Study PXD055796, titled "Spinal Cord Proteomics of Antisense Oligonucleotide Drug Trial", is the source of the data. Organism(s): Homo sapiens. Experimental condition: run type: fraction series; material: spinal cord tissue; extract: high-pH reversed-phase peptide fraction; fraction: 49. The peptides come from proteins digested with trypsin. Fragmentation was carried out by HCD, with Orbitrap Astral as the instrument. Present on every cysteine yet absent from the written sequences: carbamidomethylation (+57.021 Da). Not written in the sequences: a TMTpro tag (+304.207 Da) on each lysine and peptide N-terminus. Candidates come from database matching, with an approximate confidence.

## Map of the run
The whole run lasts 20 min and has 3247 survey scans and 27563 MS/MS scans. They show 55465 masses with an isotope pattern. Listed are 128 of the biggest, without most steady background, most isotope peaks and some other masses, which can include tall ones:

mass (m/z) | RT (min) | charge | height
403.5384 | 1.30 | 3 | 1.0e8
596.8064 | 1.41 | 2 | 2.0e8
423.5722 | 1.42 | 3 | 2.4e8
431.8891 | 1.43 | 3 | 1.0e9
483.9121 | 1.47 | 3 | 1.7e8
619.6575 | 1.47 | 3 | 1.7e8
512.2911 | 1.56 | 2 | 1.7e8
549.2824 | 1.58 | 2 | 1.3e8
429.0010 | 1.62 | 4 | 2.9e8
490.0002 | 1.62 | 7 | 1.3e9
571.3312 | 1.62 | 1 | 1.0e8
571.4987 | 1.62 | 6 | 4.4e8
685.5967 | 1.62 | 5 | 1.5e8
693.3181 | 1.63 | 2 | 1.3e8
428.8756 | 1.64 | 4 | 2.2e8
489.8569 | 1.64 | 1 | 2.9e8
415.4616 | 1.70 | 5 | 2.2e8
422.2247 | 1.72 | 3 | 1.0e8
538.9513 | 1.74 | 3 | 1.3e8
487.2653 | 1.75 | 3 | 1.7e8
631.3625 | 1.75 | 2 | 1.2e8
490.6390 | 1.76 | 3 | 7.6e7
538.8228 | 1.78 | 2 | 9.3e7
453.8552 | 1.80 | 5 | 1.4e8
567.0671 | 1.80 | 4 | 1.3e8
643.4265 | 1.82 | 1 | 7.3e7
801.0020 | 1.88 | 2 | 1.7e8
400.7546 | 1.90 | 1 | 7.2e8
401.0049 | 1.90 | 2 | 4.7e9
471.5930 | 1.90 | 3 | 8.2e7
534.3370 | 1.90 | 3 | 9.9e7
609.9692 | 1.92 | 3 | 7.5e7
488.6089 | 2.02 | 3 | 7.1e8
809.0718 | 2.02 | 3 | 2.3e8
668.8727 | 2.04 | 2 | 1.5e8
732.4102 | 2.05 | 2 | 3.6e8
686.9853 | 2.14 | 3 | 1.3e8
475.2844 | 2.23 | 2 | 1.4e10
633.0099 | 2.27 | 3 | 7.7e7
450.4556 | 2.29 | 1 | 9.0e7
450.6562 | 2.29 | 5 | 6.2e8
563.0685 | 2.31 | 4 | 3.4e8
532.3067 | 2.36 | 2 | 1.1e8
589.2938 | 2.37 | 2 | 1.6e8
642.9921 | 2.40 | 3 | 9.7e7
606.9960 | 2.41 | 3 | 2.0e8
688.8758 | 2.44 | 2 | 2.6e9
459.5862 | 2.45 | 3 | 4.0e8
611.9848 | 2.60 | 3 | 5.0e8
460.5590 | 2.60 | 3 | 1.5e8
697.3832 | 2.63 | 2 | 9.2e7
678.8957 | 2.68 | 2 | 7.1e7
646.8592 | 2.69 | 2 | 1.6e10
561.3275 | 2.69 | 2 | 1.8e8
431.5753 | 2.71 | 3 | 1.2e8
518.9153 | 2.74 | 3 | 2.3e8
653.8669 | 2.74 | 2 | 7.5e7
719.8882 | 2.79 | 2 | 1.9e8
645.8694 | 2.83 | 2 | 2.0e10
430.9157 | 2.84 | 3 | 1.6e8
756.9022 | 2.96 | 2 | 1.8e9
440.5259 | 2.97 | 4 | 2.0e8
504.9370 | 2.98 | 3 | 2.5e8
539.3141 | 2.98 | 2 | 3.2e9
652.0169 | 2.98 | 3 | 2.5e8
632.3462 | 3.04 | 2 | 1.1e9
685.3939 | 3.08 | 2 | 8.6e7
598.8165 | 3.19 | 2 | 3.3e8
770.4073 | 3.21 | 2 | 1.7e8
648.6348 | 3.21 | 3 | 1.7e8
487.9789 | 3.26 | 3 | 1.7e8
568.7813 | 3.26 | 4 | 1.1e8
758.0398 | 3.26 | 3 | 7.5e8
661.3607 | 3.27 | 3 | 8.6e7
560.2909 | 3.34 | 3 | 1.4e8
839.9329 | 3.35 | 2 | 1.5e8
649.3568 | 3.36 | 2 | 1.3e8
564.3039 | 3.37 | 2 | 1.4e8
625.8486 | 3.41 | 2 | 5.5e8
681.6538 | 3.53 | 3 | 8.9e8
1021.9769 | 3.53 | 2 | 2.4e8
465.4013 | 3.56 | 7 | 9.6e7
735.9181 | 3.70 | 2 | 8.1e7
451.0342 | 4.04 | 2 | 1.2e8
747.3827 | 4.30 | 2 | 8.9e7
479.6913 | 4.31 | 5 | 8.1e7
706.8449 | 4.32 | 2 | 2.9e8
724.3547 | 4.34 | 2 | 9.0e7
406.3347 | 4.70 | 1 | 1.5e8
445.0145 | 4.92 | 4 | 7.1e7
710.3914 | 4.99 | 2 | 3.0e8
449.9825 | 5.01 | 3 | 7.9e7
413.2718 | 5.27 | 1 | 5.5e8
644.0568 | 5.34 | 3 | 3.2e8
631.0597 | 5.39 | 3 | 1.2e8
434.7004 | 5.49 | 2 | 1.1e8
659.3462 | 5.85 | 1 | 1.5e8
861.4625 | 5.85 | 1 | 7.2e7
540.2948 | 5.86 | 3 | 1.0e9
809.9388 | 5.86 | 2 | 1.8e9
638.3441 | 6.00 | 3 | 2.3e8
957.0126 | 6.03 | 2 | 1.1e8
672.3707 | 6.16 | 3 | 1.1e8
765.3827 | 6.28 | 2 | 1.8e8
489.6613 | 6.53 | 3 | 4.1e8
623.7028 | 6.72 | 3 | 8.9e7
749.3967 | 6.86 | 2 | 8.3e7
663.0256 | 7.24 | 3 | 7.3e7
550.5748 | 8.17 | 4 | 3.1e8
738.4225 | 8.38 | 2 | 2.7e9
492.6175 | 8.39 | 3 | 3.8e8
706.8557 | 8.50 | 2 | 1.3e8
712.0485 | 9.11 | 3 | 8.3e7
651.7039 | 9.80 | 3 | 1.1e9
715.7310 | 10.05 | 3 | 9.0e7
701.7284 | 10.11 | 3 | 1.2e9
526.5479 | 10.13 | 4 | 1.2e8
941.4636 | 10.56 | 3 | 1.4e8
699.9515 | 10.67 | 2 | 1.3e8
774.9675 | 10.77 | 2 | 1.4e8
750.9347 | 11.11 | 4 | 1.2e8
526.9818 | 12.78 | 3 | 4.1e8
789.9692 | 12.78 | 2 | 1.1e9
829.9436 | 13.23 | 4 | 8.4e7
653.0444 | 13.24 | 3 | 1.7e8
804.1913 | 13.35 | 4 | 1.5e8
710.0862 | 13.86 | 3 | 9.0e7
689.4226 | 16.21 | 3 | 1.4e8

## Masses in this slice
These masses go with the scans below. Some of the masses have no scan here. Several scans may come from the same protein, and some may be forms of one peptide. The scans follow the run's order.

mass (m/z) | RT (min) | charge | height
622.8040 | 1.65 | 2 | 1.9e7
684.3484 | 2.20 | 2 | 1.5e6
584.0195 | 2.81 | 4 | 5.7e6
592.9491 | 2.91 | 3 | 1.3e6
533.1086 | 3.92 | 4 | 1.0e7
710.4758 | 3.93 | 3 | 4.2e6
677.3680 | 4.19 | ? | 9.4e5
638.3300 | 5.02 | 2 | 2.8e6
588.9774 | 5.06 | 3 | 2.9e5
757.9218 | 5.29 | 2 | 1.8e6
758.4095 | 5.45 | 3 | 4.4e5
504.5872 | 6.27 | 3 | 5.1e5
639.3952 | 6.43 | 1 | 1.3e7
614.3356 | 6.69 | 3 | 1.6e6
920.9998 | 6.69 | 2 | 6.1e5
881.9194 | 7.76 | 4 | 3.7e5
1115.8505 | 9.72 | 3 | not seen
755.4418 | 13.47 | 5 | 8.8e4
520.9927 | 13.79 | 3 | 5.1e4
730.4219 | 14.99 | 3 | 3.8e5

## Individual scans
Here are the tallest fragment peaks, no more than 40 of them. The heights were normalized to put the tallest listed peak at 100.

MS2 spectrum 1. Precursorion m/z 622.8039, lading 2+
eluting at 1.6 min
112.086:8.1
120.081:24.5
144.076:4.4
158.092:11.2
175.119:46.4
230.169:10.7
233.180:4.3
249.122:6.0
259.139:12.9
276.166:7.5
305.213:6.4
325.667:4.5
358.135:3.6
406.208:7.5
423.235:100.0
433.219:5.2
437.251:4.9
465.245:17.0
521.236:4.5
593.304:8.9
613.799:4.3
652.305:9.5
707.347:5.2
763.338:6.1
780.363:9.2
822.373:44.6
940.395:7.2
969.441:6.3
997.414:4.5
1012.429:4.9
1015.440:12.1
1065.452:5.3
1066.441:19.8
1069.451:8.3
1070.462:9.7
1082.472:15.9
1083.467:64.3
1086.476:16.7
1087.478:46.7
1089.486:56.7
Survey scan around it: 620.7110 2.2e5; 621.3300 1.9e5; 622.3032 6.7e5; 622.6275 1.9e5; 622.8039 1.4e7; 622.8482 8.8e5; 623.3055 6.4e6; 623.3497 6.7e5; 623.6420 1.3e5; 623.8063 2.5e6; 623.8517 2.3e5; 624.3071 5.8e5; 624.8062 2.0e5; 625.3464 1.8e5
Identified fragments:
- 112.086: immonium R-NH3
- 120.081: immonium F
- 158.092: y1-NH3
- 175.119: y1
- 249.122: int. FT
- 259.139: y2-NH3
- 276.166: y2
- 305.213: tag ion
- 358.135: int. QGGD
- 406.208: y3-NH3
- 423.235: y3
- 437.251: a1
- 465.245: b1
- 521.236: y4-NH3
- 593.304: b2
- 613.799: precursor-H2O²⁺
- 652.305: y6
- 707.347: b4
- 763.338: y7-NH3
- 780.363: y7
- 822.373: b5
- 969.441: b6
Putative peptide: CQGGDFTR - firm

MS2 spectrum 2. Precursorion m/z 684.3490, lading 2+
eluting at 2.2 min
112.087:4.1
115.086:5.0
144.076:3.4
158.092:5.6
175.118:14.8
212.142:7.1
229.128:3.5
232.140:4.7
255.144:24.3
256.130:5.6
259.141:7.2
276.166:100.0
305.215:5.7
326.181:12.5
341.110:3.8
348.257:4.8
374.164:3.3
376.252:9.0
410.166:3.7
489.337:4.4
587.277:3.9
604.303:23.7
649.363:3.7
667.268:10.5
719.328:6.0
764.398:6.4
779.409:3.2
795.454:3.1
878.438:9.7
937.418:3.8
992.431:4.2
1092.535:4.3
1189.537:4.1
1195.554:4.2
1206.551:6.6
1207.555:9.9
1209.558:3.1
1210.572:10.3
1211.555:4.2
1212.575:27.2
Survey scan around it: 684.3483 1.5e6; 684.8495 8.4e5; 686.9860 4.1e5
Identified fragments:
- 112.087: immonium R-NH3
- 158.092: y1-NH3
- 175.118: y1
- 259.141: y2-NH3
- 276.166: y2
- 305.215: tag ion
- 348.257: a1
- 374.164: y3-NH3
- 376.252: b1
- 489.337: b2
- 587.277: y5-NH3
- 604.303: y5
- 649.363: b3
- 719.328: y6
- 764.398: b4
- 878.438: b5
- 992.431: y8
- 1092.535: b7
Putative peptide: ALCDNVDTR - firm

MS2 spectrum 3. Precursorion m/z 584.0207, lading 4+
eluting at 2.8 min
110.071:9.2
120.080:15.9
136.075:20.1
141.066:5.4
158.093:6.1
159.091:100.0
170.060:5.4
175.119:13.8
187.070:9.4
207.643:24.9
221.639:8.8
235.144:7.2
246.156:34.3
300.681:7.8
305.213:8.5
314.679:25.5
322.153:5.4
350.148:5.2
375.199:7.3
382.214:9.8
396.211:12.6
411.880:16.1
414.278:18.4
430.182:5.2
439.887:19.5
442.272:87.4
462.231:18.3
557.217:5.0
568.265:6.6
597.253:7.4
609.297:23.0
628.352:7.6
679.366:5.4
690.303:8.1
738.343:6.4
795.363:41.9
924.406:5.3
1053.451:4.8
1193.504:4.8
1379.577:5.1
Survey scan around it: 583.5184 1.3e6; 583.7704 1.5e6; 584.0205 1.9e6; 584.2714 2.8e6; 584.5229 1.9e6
Identified fragments:
- 110.071: immonium H
- 120.080: immonium F
- 136.075: immonium Y
- 158.093: y1-NH3
- 159.091: immonium W
- 175.119: y1
- 187.070: int. GE
- 221.639: b1²⁺
- 246.156: y2
- 305.213: tag ion
- 314.679: b2²⁺
- 322.153: int. WY-CO
- 350.148: int. WY
- 375.199: y3
- 396.211: b3²⁺
- 414.278: a1
- 442.272: b1
- 462.231: y4
- 609.297: y5
- 628.352: b2
- 738.343: y6
- 795.363: y7
- 924.406: y8
- 1053.451: y9
- 1193.504: y11-CH4SO
- 1379.577: y13-CH4SO
Putative peptide: HWYVGEGM[Oxidation]EEGEFSEAR - good

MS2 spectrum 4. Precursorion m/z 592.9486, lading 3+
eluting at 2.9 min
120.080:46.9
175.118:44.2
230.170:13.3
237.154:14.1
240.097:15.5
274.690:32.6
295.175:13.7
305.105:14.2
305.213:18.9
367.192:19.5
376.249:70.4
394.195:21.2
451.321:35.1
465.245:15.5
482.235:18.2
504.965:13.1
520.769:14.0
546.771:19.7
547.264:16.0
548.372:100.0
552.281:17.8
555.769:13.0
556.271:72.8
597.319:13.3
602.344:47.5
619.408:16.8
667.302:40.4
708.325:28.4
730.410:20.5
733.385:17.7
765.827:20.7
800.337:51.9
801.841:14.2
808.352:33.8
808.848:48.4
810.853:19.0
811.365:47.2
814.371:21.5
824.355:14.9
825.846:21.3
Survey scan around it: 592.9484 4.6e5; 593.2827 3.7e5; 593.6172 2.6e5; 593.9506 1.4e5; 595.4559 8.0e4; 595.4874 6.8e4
Identified fragments:
- 120.080: immonium F
- 175.118: y1
- 305.213: tag ion
- 367.192: y5²⁺
- 465.245: b1
- 482.235: y7²⁺
- 546.771: y8-H2O²⁺
- 547.264: y8-NH3²⁺
- 552.281: b2
- 555.769: y8²⁺
- 667.302: b3
- 733.385: y5
- 814.371: b4
Putative peptide: CSDFTEEICRR - firm

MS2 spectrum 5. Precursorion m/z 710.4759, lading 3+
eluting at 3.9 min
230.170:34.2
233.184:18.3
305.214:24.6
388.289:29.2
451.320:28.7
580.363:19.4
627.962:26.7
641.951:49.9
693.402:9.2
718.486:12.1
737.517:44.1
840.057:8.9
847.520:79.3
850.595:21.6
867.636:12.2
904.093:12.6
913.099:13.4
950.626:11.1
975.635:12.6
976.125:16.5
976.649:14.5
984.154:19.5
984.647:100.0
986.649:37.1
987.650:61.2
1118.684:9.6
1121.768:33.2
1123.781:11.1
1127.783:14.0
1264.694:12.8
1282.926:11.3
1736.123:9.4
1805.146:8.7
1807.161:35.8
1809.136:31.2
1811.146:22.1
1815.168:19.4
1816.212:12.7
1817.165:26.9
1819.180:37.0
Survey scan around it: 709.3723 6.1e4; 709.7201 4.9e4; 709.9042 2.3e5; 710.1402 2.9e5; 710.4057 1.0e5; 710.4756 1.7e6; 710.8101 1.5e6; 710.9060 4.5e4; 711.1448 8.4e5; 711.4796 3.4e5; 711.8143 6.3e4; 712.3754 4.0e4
Identified fragments:
- 305.214: tag ion
- 451.320: y1
- 580.363: y2
- 641.951: b3²⁺
- 737.517: b1
- 840.057: b7²⁺
- 847.520: y5
- 850.595: b2
Putative peptide: KLKPGLEK - firm

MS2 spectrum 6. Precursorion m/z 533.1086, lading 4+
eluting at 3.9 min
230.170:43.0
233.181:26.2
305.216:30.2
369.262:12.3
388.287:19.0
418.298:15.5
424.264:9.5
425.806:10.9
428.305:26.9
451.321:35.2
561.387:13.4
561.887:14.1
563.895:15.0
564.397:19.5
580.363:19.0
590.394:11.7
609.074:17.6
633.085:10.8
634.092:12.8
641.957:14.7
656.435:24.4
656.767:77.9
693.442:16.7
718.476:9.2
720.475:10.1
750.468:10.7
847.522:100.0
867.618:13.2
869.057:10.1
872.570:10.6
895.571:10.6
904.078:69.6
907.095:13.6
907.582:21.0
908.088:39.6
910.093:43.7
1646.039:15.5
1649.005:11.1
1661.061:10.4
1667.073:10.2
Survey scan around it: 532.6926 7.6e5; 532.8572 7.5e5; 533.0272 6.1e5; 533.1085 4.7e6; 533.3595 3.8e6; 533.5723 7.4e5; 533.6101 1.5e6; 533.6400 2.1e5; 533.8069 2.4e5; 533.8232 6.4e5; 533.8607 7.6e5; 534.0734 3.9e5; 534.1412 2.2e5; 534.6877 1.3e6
Same neutral mass as scan 5, in a different charge state and at about the same time. Recurring here: scan 5's b3²⁺, y1, y2 and y5.
Identified fragments:
- 305.216: tag ion
- 369.262: b1²⁺
- 424.264: y5²⁺
- 425.806: b2²⁺
- 428.305: b3³⁺
- 451.321: y1
- 580.363: y2
- 641.957: b3²⁺
- 693.442: y3
- 750.468: y4
- 847.522: y5
Putative peptide: KLKPGLEK - firm

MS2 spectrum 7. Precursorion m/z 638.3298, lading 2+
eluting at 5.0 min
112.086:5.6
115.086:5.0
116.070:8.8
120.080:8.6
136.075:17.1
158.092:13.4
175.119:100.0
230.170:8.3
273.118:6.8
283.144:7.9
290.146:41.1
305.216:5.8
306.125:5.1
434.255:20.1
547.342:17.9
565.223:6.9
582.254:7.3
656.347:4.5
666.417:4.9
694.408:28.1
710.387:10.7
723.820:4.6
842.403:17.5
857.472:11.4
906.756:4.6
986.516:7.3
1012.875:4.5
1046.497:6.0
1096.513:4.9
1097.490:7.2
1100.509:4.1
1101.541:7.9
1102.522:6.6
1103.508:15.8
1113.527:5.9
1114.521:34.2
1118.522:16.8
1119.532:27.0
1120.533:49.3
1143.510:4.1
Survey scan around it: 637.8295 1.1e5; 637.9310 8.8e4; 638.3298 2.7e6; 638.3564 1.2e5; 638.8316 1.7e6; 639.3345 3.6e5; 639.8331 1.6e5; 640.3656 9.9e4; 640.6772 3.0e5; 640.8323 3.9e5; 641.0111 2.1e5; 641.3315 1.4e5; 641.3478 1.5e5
Identified fragments:
- 112.086: immonium R-NH3
- 120.080: immonium F
- 136.075: immonium Y
- 158.092: y1-NH3
- 175.119: y1
- 273.118: y2-NH3
- 290.146: y2
- 305.216: tag ion
- 434.255: b1
- 547.342: b2
- 565.223: y4-NH3
- 582.254: y4
- 666.417: a3
- 694.408: b3
- 842.403: y6
- 857.472: b4
- 986.516: b5
- 1101.541: b6
Putative peptide: ELFYEDR - firm

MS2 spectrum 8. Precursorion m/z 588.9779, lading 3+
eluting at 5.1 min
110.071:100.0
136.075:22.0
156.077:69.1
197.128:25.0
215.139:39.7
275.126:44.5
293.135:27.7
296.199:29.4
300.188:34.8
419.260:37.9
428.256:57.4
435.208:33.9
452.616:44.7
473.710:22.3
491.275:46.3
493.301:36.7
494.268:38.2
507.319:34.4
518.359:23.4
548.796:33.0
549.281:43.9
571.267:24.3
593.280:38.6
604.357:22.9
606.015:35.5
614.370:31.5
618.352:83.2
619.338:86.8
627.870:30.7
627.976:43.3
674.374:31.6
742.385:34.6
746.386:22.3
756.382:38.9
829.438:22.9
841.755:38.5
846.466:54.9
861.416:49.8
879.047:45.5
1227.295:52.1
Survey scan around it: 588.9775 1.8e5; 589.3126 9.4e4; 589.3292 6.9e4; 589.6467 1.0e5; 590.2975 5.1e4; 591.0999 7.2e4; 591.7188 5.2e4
Identified fragments:
- 110.071: immonium H
- 156.077: y1
- 275.126: y2-H2O
- 293.135: y2
- 419.260: b1
- 435.208: y4
- 618.352: b3
- 829.438: b5-NH3
- 846.466: b5
Putative peptide: NAQLN[Deamidated]IELEAAHH - tentative; else N[Deamidated]AQLNIELEAAHH - speculative; else NAQ[Deamidated]LNIELEAAHH - speculative
The fragments leave the site open.

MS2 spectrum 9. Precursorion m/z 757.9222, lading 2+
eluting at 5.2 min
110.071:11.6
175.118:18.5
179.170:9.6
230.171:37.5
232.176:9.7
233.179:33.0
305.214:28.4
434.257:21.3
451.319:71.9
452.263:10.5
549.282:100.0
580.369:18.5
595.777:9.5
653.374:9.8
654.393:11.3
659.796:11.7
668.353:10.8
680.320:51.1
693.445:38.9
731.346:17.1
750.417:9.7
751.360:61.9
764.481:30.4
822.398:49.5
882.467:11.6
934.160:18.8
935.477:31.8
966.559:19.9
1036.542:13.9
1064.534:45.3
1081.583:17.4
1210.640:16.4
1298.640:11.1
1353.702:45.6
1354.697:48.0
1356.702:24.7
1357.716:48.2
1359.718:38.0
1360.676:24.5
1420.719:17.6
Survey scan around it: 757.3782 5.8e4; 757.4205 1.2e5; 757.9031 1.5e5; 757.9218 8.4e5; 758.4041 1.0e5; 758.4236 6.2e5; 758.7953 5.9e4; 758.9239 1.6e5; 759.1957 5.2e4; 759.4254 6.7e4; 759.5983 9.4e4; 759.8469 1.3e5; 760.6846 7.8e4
Identified fragments:
- 305.214: tag ion
- 434.257: b1
- 451.319: y1
- 549.282: b2
- 580.369: y2
- 680.320: b3
- 693.445: y3
- 751.360: b4
- 764.481: y4
- 822.398: b5
- 935.477: b6
- 966.559: y6
- 1064.534: b7
- 1081.583: y7
Putative peptide: EDMAALEK - firm

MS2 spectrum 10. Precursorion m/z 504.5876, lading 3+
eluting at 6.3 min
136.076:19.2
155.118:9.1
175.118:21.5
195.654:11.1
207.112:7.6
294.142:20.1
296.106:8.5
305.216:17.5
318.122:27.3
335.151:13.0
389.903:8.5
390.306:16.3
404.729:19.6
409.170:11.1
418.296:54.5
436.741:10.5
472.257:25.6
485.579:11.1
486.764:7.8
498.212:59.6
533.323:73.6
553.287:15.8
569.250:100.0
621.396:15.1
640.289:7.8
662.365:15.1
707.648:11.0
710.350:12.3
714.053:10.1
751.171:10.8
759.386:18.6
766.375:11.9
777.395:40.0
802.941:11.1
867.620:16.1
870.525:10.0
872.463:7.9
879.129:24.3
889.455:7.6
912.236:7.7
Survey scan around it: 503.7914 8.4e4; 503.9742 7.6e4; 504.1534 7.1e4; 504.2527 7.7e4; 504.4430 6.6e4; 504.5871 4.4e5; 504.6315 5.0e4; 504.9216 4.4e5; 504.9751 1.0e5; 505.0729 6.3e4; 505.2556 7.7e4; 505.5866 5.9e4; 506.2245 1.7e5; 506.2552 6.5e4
Identified fragments:
- 136.076: immonium Y
- 175.118: y1
- 305.216: tag ion
- 318.122: y2-NH3
- 335.151: y2
- 390.306: a1
- 418.296: b1
- 498.212: y3
- 533.323: b2
- 569.250: y4
- 640.289: y5
- 662.365: b3
- 759.386: b4
- 872.463: b5
Putative peptide: LDED[Dehydrated]LAAYCR - fair

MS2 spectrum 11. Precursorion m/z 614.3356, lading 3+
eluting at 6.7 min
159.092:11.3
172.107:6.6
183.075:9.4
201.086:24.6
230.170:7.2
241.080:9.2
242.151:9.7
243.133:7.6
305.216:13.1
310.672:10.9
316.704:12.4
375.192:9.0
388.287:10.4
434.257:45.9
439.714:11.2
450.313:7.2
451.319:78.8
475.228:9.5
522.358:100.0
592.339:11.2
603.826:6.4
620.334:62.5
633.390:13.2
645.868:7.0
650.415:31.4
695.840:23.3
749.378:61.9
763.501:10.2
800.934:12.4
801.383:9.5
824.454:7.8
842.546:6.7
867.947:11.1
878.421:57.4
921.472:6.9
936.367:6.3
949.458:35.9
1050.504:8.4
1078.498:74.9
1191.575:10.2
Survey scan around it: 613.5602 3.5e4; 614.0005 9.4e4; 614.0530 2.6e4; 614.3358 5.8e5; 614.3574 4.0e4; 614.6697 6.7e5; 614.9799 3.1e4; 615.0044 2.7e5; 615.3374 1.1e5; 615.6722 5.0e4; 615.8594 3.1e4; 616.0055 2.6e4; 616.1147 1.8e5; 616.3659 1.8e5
Identified fragments:
- 159.092: immonium W
- 183.075: int. EA-H2O
- 201.086: int. EA
- 242.151: int. LQ
- 243.133: int. EL
- 305.216: tag ion
- 434.257: b1
- 451.319: y1
- 522.358: y2
- 592.339: a2
- 620.334: b2
- 633.390: y3-NH3
- 650.415: y3
- 749.378: b3
- 763.501: y4
- 878.421: b4
- 949.458: b5
- 1050.504: a6
- 1078.498: b6
- 1191.575: b7
Putative peptide: EWEEAELQAK - firm

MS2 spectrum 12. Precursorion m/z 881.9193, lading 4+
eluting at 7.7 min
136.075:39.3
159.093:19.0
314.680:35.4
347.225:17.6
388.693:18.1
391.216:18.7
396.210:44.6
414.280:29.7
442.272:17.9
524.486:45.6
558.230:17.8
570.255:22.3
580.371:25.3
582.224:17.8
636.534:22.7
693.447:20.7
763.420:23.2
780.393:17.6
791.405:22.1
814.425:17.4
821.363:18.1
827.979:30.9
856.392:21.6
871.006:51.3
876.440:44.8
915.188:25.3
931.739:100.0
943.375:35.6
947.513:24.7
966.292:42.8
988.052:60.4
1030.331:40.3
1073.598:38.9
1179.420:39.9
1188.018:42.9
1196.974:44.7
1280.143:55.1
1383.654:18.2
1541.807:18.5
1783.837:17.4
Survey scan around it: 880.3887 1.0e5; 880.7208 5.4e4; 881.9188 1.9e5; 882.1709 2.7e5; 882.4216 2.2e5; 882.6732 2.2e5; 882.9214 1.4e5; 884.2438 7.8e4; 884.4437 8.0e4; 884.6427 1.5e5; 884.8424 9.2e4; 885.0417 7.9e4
Identified fragments:
- 136.075: immonium Y
- 159.093: immonium W
- 314.680: b2²⁺
- 347.225: y3²⁺
- 396.210: b3²⁺
- 414.280: a1
- 442.272: b1
- 580.371: y2
- 693.447: y3
- 763.420: a3
- 791.405: b3
- 947.513: b5
- 1188.018: y18-NH3²⁺
Putative peptide: HWYVGEGMEEGEFSEAREDM[Oxidation]AALEK - speculative; else HWYVGEGM[Oxidation]EEGEFSEAREDMAALEK - speculative
The fragments leave the site open.

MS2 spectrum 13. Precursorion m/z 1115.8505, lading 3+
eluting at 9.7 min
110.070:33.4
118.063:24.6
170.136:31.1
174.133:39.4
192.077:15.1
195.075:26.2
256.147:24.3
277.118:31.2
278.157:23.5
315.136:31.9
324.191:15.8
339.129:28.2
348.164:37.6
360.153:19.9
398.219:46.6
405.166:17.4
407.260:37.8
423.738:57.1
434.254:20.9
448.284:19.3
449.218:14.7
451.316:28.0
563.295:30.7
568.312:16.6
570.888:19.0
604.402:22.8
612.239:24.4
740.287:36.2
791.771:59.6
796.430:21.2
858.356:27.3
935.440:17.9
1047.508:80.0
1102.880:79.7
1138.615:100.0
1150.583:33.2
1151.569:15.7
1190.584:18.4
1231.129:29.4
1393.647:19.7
Identified fragments:
- 398.219: y4²⁺
- 434.254: b1
- 451.316: y1
- 563.295: b2
- 1047.508: b7
- 1393.647: y9
Putative peptide: EEGGPCLFPGSDSWQENPEEPCSK picked at isotope +1 - good

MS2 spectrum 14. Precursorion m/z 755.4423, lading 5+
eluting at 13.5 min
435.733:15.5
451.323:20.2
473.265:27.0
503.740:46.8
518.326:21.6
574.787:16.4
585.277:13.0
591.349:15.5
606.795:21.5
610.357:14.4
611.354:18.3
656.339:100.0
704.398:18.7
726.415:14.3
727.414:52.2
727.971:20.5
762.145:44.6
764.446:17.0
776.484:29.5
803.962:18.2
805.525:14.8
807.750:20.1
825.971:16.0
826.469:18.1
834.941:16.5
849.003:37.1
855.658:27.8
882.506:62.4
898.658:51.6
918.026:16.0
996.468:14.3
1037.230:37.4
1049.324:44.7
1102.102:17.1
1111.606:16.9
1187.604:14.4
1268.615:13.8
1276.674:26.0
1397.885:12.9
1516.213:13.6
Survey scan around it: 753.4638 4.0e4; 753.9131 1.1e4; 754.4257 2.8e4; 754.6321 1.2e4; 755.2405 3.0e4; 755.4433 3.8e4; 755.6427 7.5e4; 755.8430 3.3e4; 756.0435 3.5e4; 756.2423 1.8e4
Identified fragments:
- 776.484: b9²⁺
- 805.525: y4
- 825.971: y12²⁺
- 826.469: y12²⁺ isotope
- 882.506: y13²⁺
- 918.026: y14²⁺
- 1102.102: y18-H2O²⁺
Putative peptide: KFGGIDILVNNASAISLTNTLDTPTKR picked at isotope +1 - tentative

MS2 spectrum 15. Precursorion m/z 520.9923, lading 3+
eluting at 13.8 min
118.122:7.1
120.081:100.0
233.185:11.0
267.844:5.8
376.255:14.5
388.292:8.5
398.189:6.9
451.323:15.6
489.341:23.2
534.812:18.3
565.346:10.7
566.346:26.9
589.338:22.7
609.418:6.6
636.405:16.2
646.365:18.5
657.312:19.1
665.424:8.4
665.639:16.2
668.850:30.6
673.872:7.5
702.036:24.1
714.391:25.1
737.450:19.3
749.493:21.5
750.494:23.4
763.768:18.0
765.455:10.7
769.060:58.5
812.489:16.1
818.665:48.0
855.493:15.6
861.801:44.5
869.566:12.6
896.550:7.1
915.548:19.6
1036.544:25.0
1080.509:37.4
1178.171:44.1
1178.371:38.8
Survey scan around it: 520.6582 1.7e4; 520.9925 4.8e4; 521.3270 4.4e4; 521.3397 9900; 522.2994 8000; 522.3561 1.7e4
Identified fragments:
- 120.081: immonium F
- 376.255: b1
- 451.323: y1
- 489.341: b2
- 566.346: y2
- 636.405: b3
- 665.424: y3
- 749.493: b4
- 812.489: y4
- 896.550: b5
Putative peptide: AIFLFVDK - firm

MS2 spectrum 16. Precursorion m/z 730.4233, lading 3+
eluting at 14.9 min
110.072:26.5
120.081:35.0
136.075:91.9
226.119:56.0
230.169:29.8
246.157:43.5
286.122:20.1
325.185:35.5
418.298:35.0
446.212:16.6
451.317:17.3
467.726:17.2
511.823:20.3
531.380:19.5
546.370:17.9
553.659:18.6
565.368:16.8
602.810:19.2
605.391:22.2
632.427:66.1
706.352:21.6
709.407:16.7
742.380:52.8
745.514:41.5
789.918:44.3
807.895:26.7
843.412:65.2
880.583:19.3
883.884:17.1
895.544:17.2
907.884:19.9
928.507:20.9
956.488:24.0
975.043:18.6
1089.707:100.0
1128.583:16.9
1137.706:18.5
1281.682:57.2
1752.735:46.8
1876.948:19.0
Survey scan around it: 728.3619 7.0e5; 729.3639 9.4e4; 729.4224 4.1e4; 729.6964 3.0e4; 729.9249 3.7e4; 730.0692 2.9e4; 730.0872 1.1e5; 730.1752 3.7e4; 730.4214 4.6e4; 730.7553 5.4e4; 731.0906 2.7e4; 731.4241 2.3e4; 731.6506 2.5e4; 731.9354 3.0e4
Identified fragments:
- 110.072: immonium H
- 136.075: immonium Y
- 246.157: y2
- 325.185: int. PQV
- 418.298: b1
- 531.380: b2
- 632.427: b3
- 706.352: y6
- 745.514: b4
- 843.412: y7
- 956.488: y8
Putative peptide: ILTIYPQVLHSLMEAR picked at isotope +1 - firm

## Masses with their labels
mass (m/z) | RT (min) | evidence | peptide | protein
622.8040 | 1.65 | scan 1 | CQGGDFTR | PPIA (or a close relative)
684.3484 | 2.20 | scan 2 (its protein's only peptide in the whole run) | ALCDNVDTR | CARS1 (rests on one peptide)
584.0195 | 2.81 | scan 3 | HWYVGEGM[Oxidation]EEGEFSEAR | TUBA1A (or a close relative)
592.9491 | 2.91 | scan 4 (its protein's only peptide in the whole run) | CSDFTEEICRR | IDH3A (rests on one peptide)
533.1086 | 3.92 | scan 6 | KLKPGLEK | CNP
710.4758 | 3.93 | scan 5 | KLKPGLEK | CNP
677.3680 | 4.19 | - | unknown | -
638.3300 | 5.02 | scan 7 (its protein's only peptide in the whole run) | ELFYEDR | FHL3 (rests on one peptide)
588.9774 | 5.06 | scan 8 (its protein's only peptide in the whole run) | NAQLN[Deamidated]IELEAAHH (site uncertain) | NAMPT (rests on one peptide)
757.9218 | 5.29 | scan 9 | EDMAALEK | TUBA1A (or a close relative)
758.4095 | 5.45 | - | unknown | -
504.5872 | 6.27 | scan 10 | LDED[Dehydrated]LAAYCR (uncertain) | CNP, if the peptide is right
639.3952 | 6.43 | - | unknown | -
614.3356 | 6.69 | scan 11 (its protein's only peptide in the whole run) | EWEEAELQAK | APLP2 (rests on one peptide)
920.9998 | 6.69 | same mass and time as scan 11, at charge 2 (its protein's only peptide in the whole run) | EWEEAELQAK | APLP2 (rests on one peptide)
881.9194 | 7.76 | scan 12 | HWYVGEGMEEGEFSEAREDM[Oxidation]AALEK (only a guess) | TUBA1A (or a close relative), if the peptide is right
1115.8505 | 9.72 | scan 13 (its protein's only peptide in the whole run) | EEGGPCLFPGSDSWQENPEEPCSK picked at isotope +1 | RNF213 (rests on one peptide)
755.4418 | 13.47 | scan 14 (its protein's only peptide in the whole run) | KFGGIDILVNNASAISLTNTLDTPTKR picked at isotope +1 (uncertain) | HSDL2, if the peptide is right (rests on one peptide)
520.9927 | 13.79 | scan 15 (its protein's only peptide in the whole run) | AIFLFVDK | GABARAPL2 (rests on one peptide)
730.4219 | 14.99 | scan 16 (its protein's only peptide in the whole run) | ILTIYPQVLHSLMEAR picked at isotope +1 | RNF213 (rests on one peptide)

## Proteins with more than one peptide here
- Scans 3 and 9: 2 peptides of Tubulin alpha-1A chain (TUBA1A, Q71U36). These scans cover residues 406-430 of its 451 residues. Each could also come from a close relative. Scan 12 may belong here too.
- Scans 13 and 16: 2 peptides of E3 ubiquitin-protein ligase RNF213 (RNF213, Q63HN8). These scans cover residues 57-80 and 3831-3846 of its 5207 residues.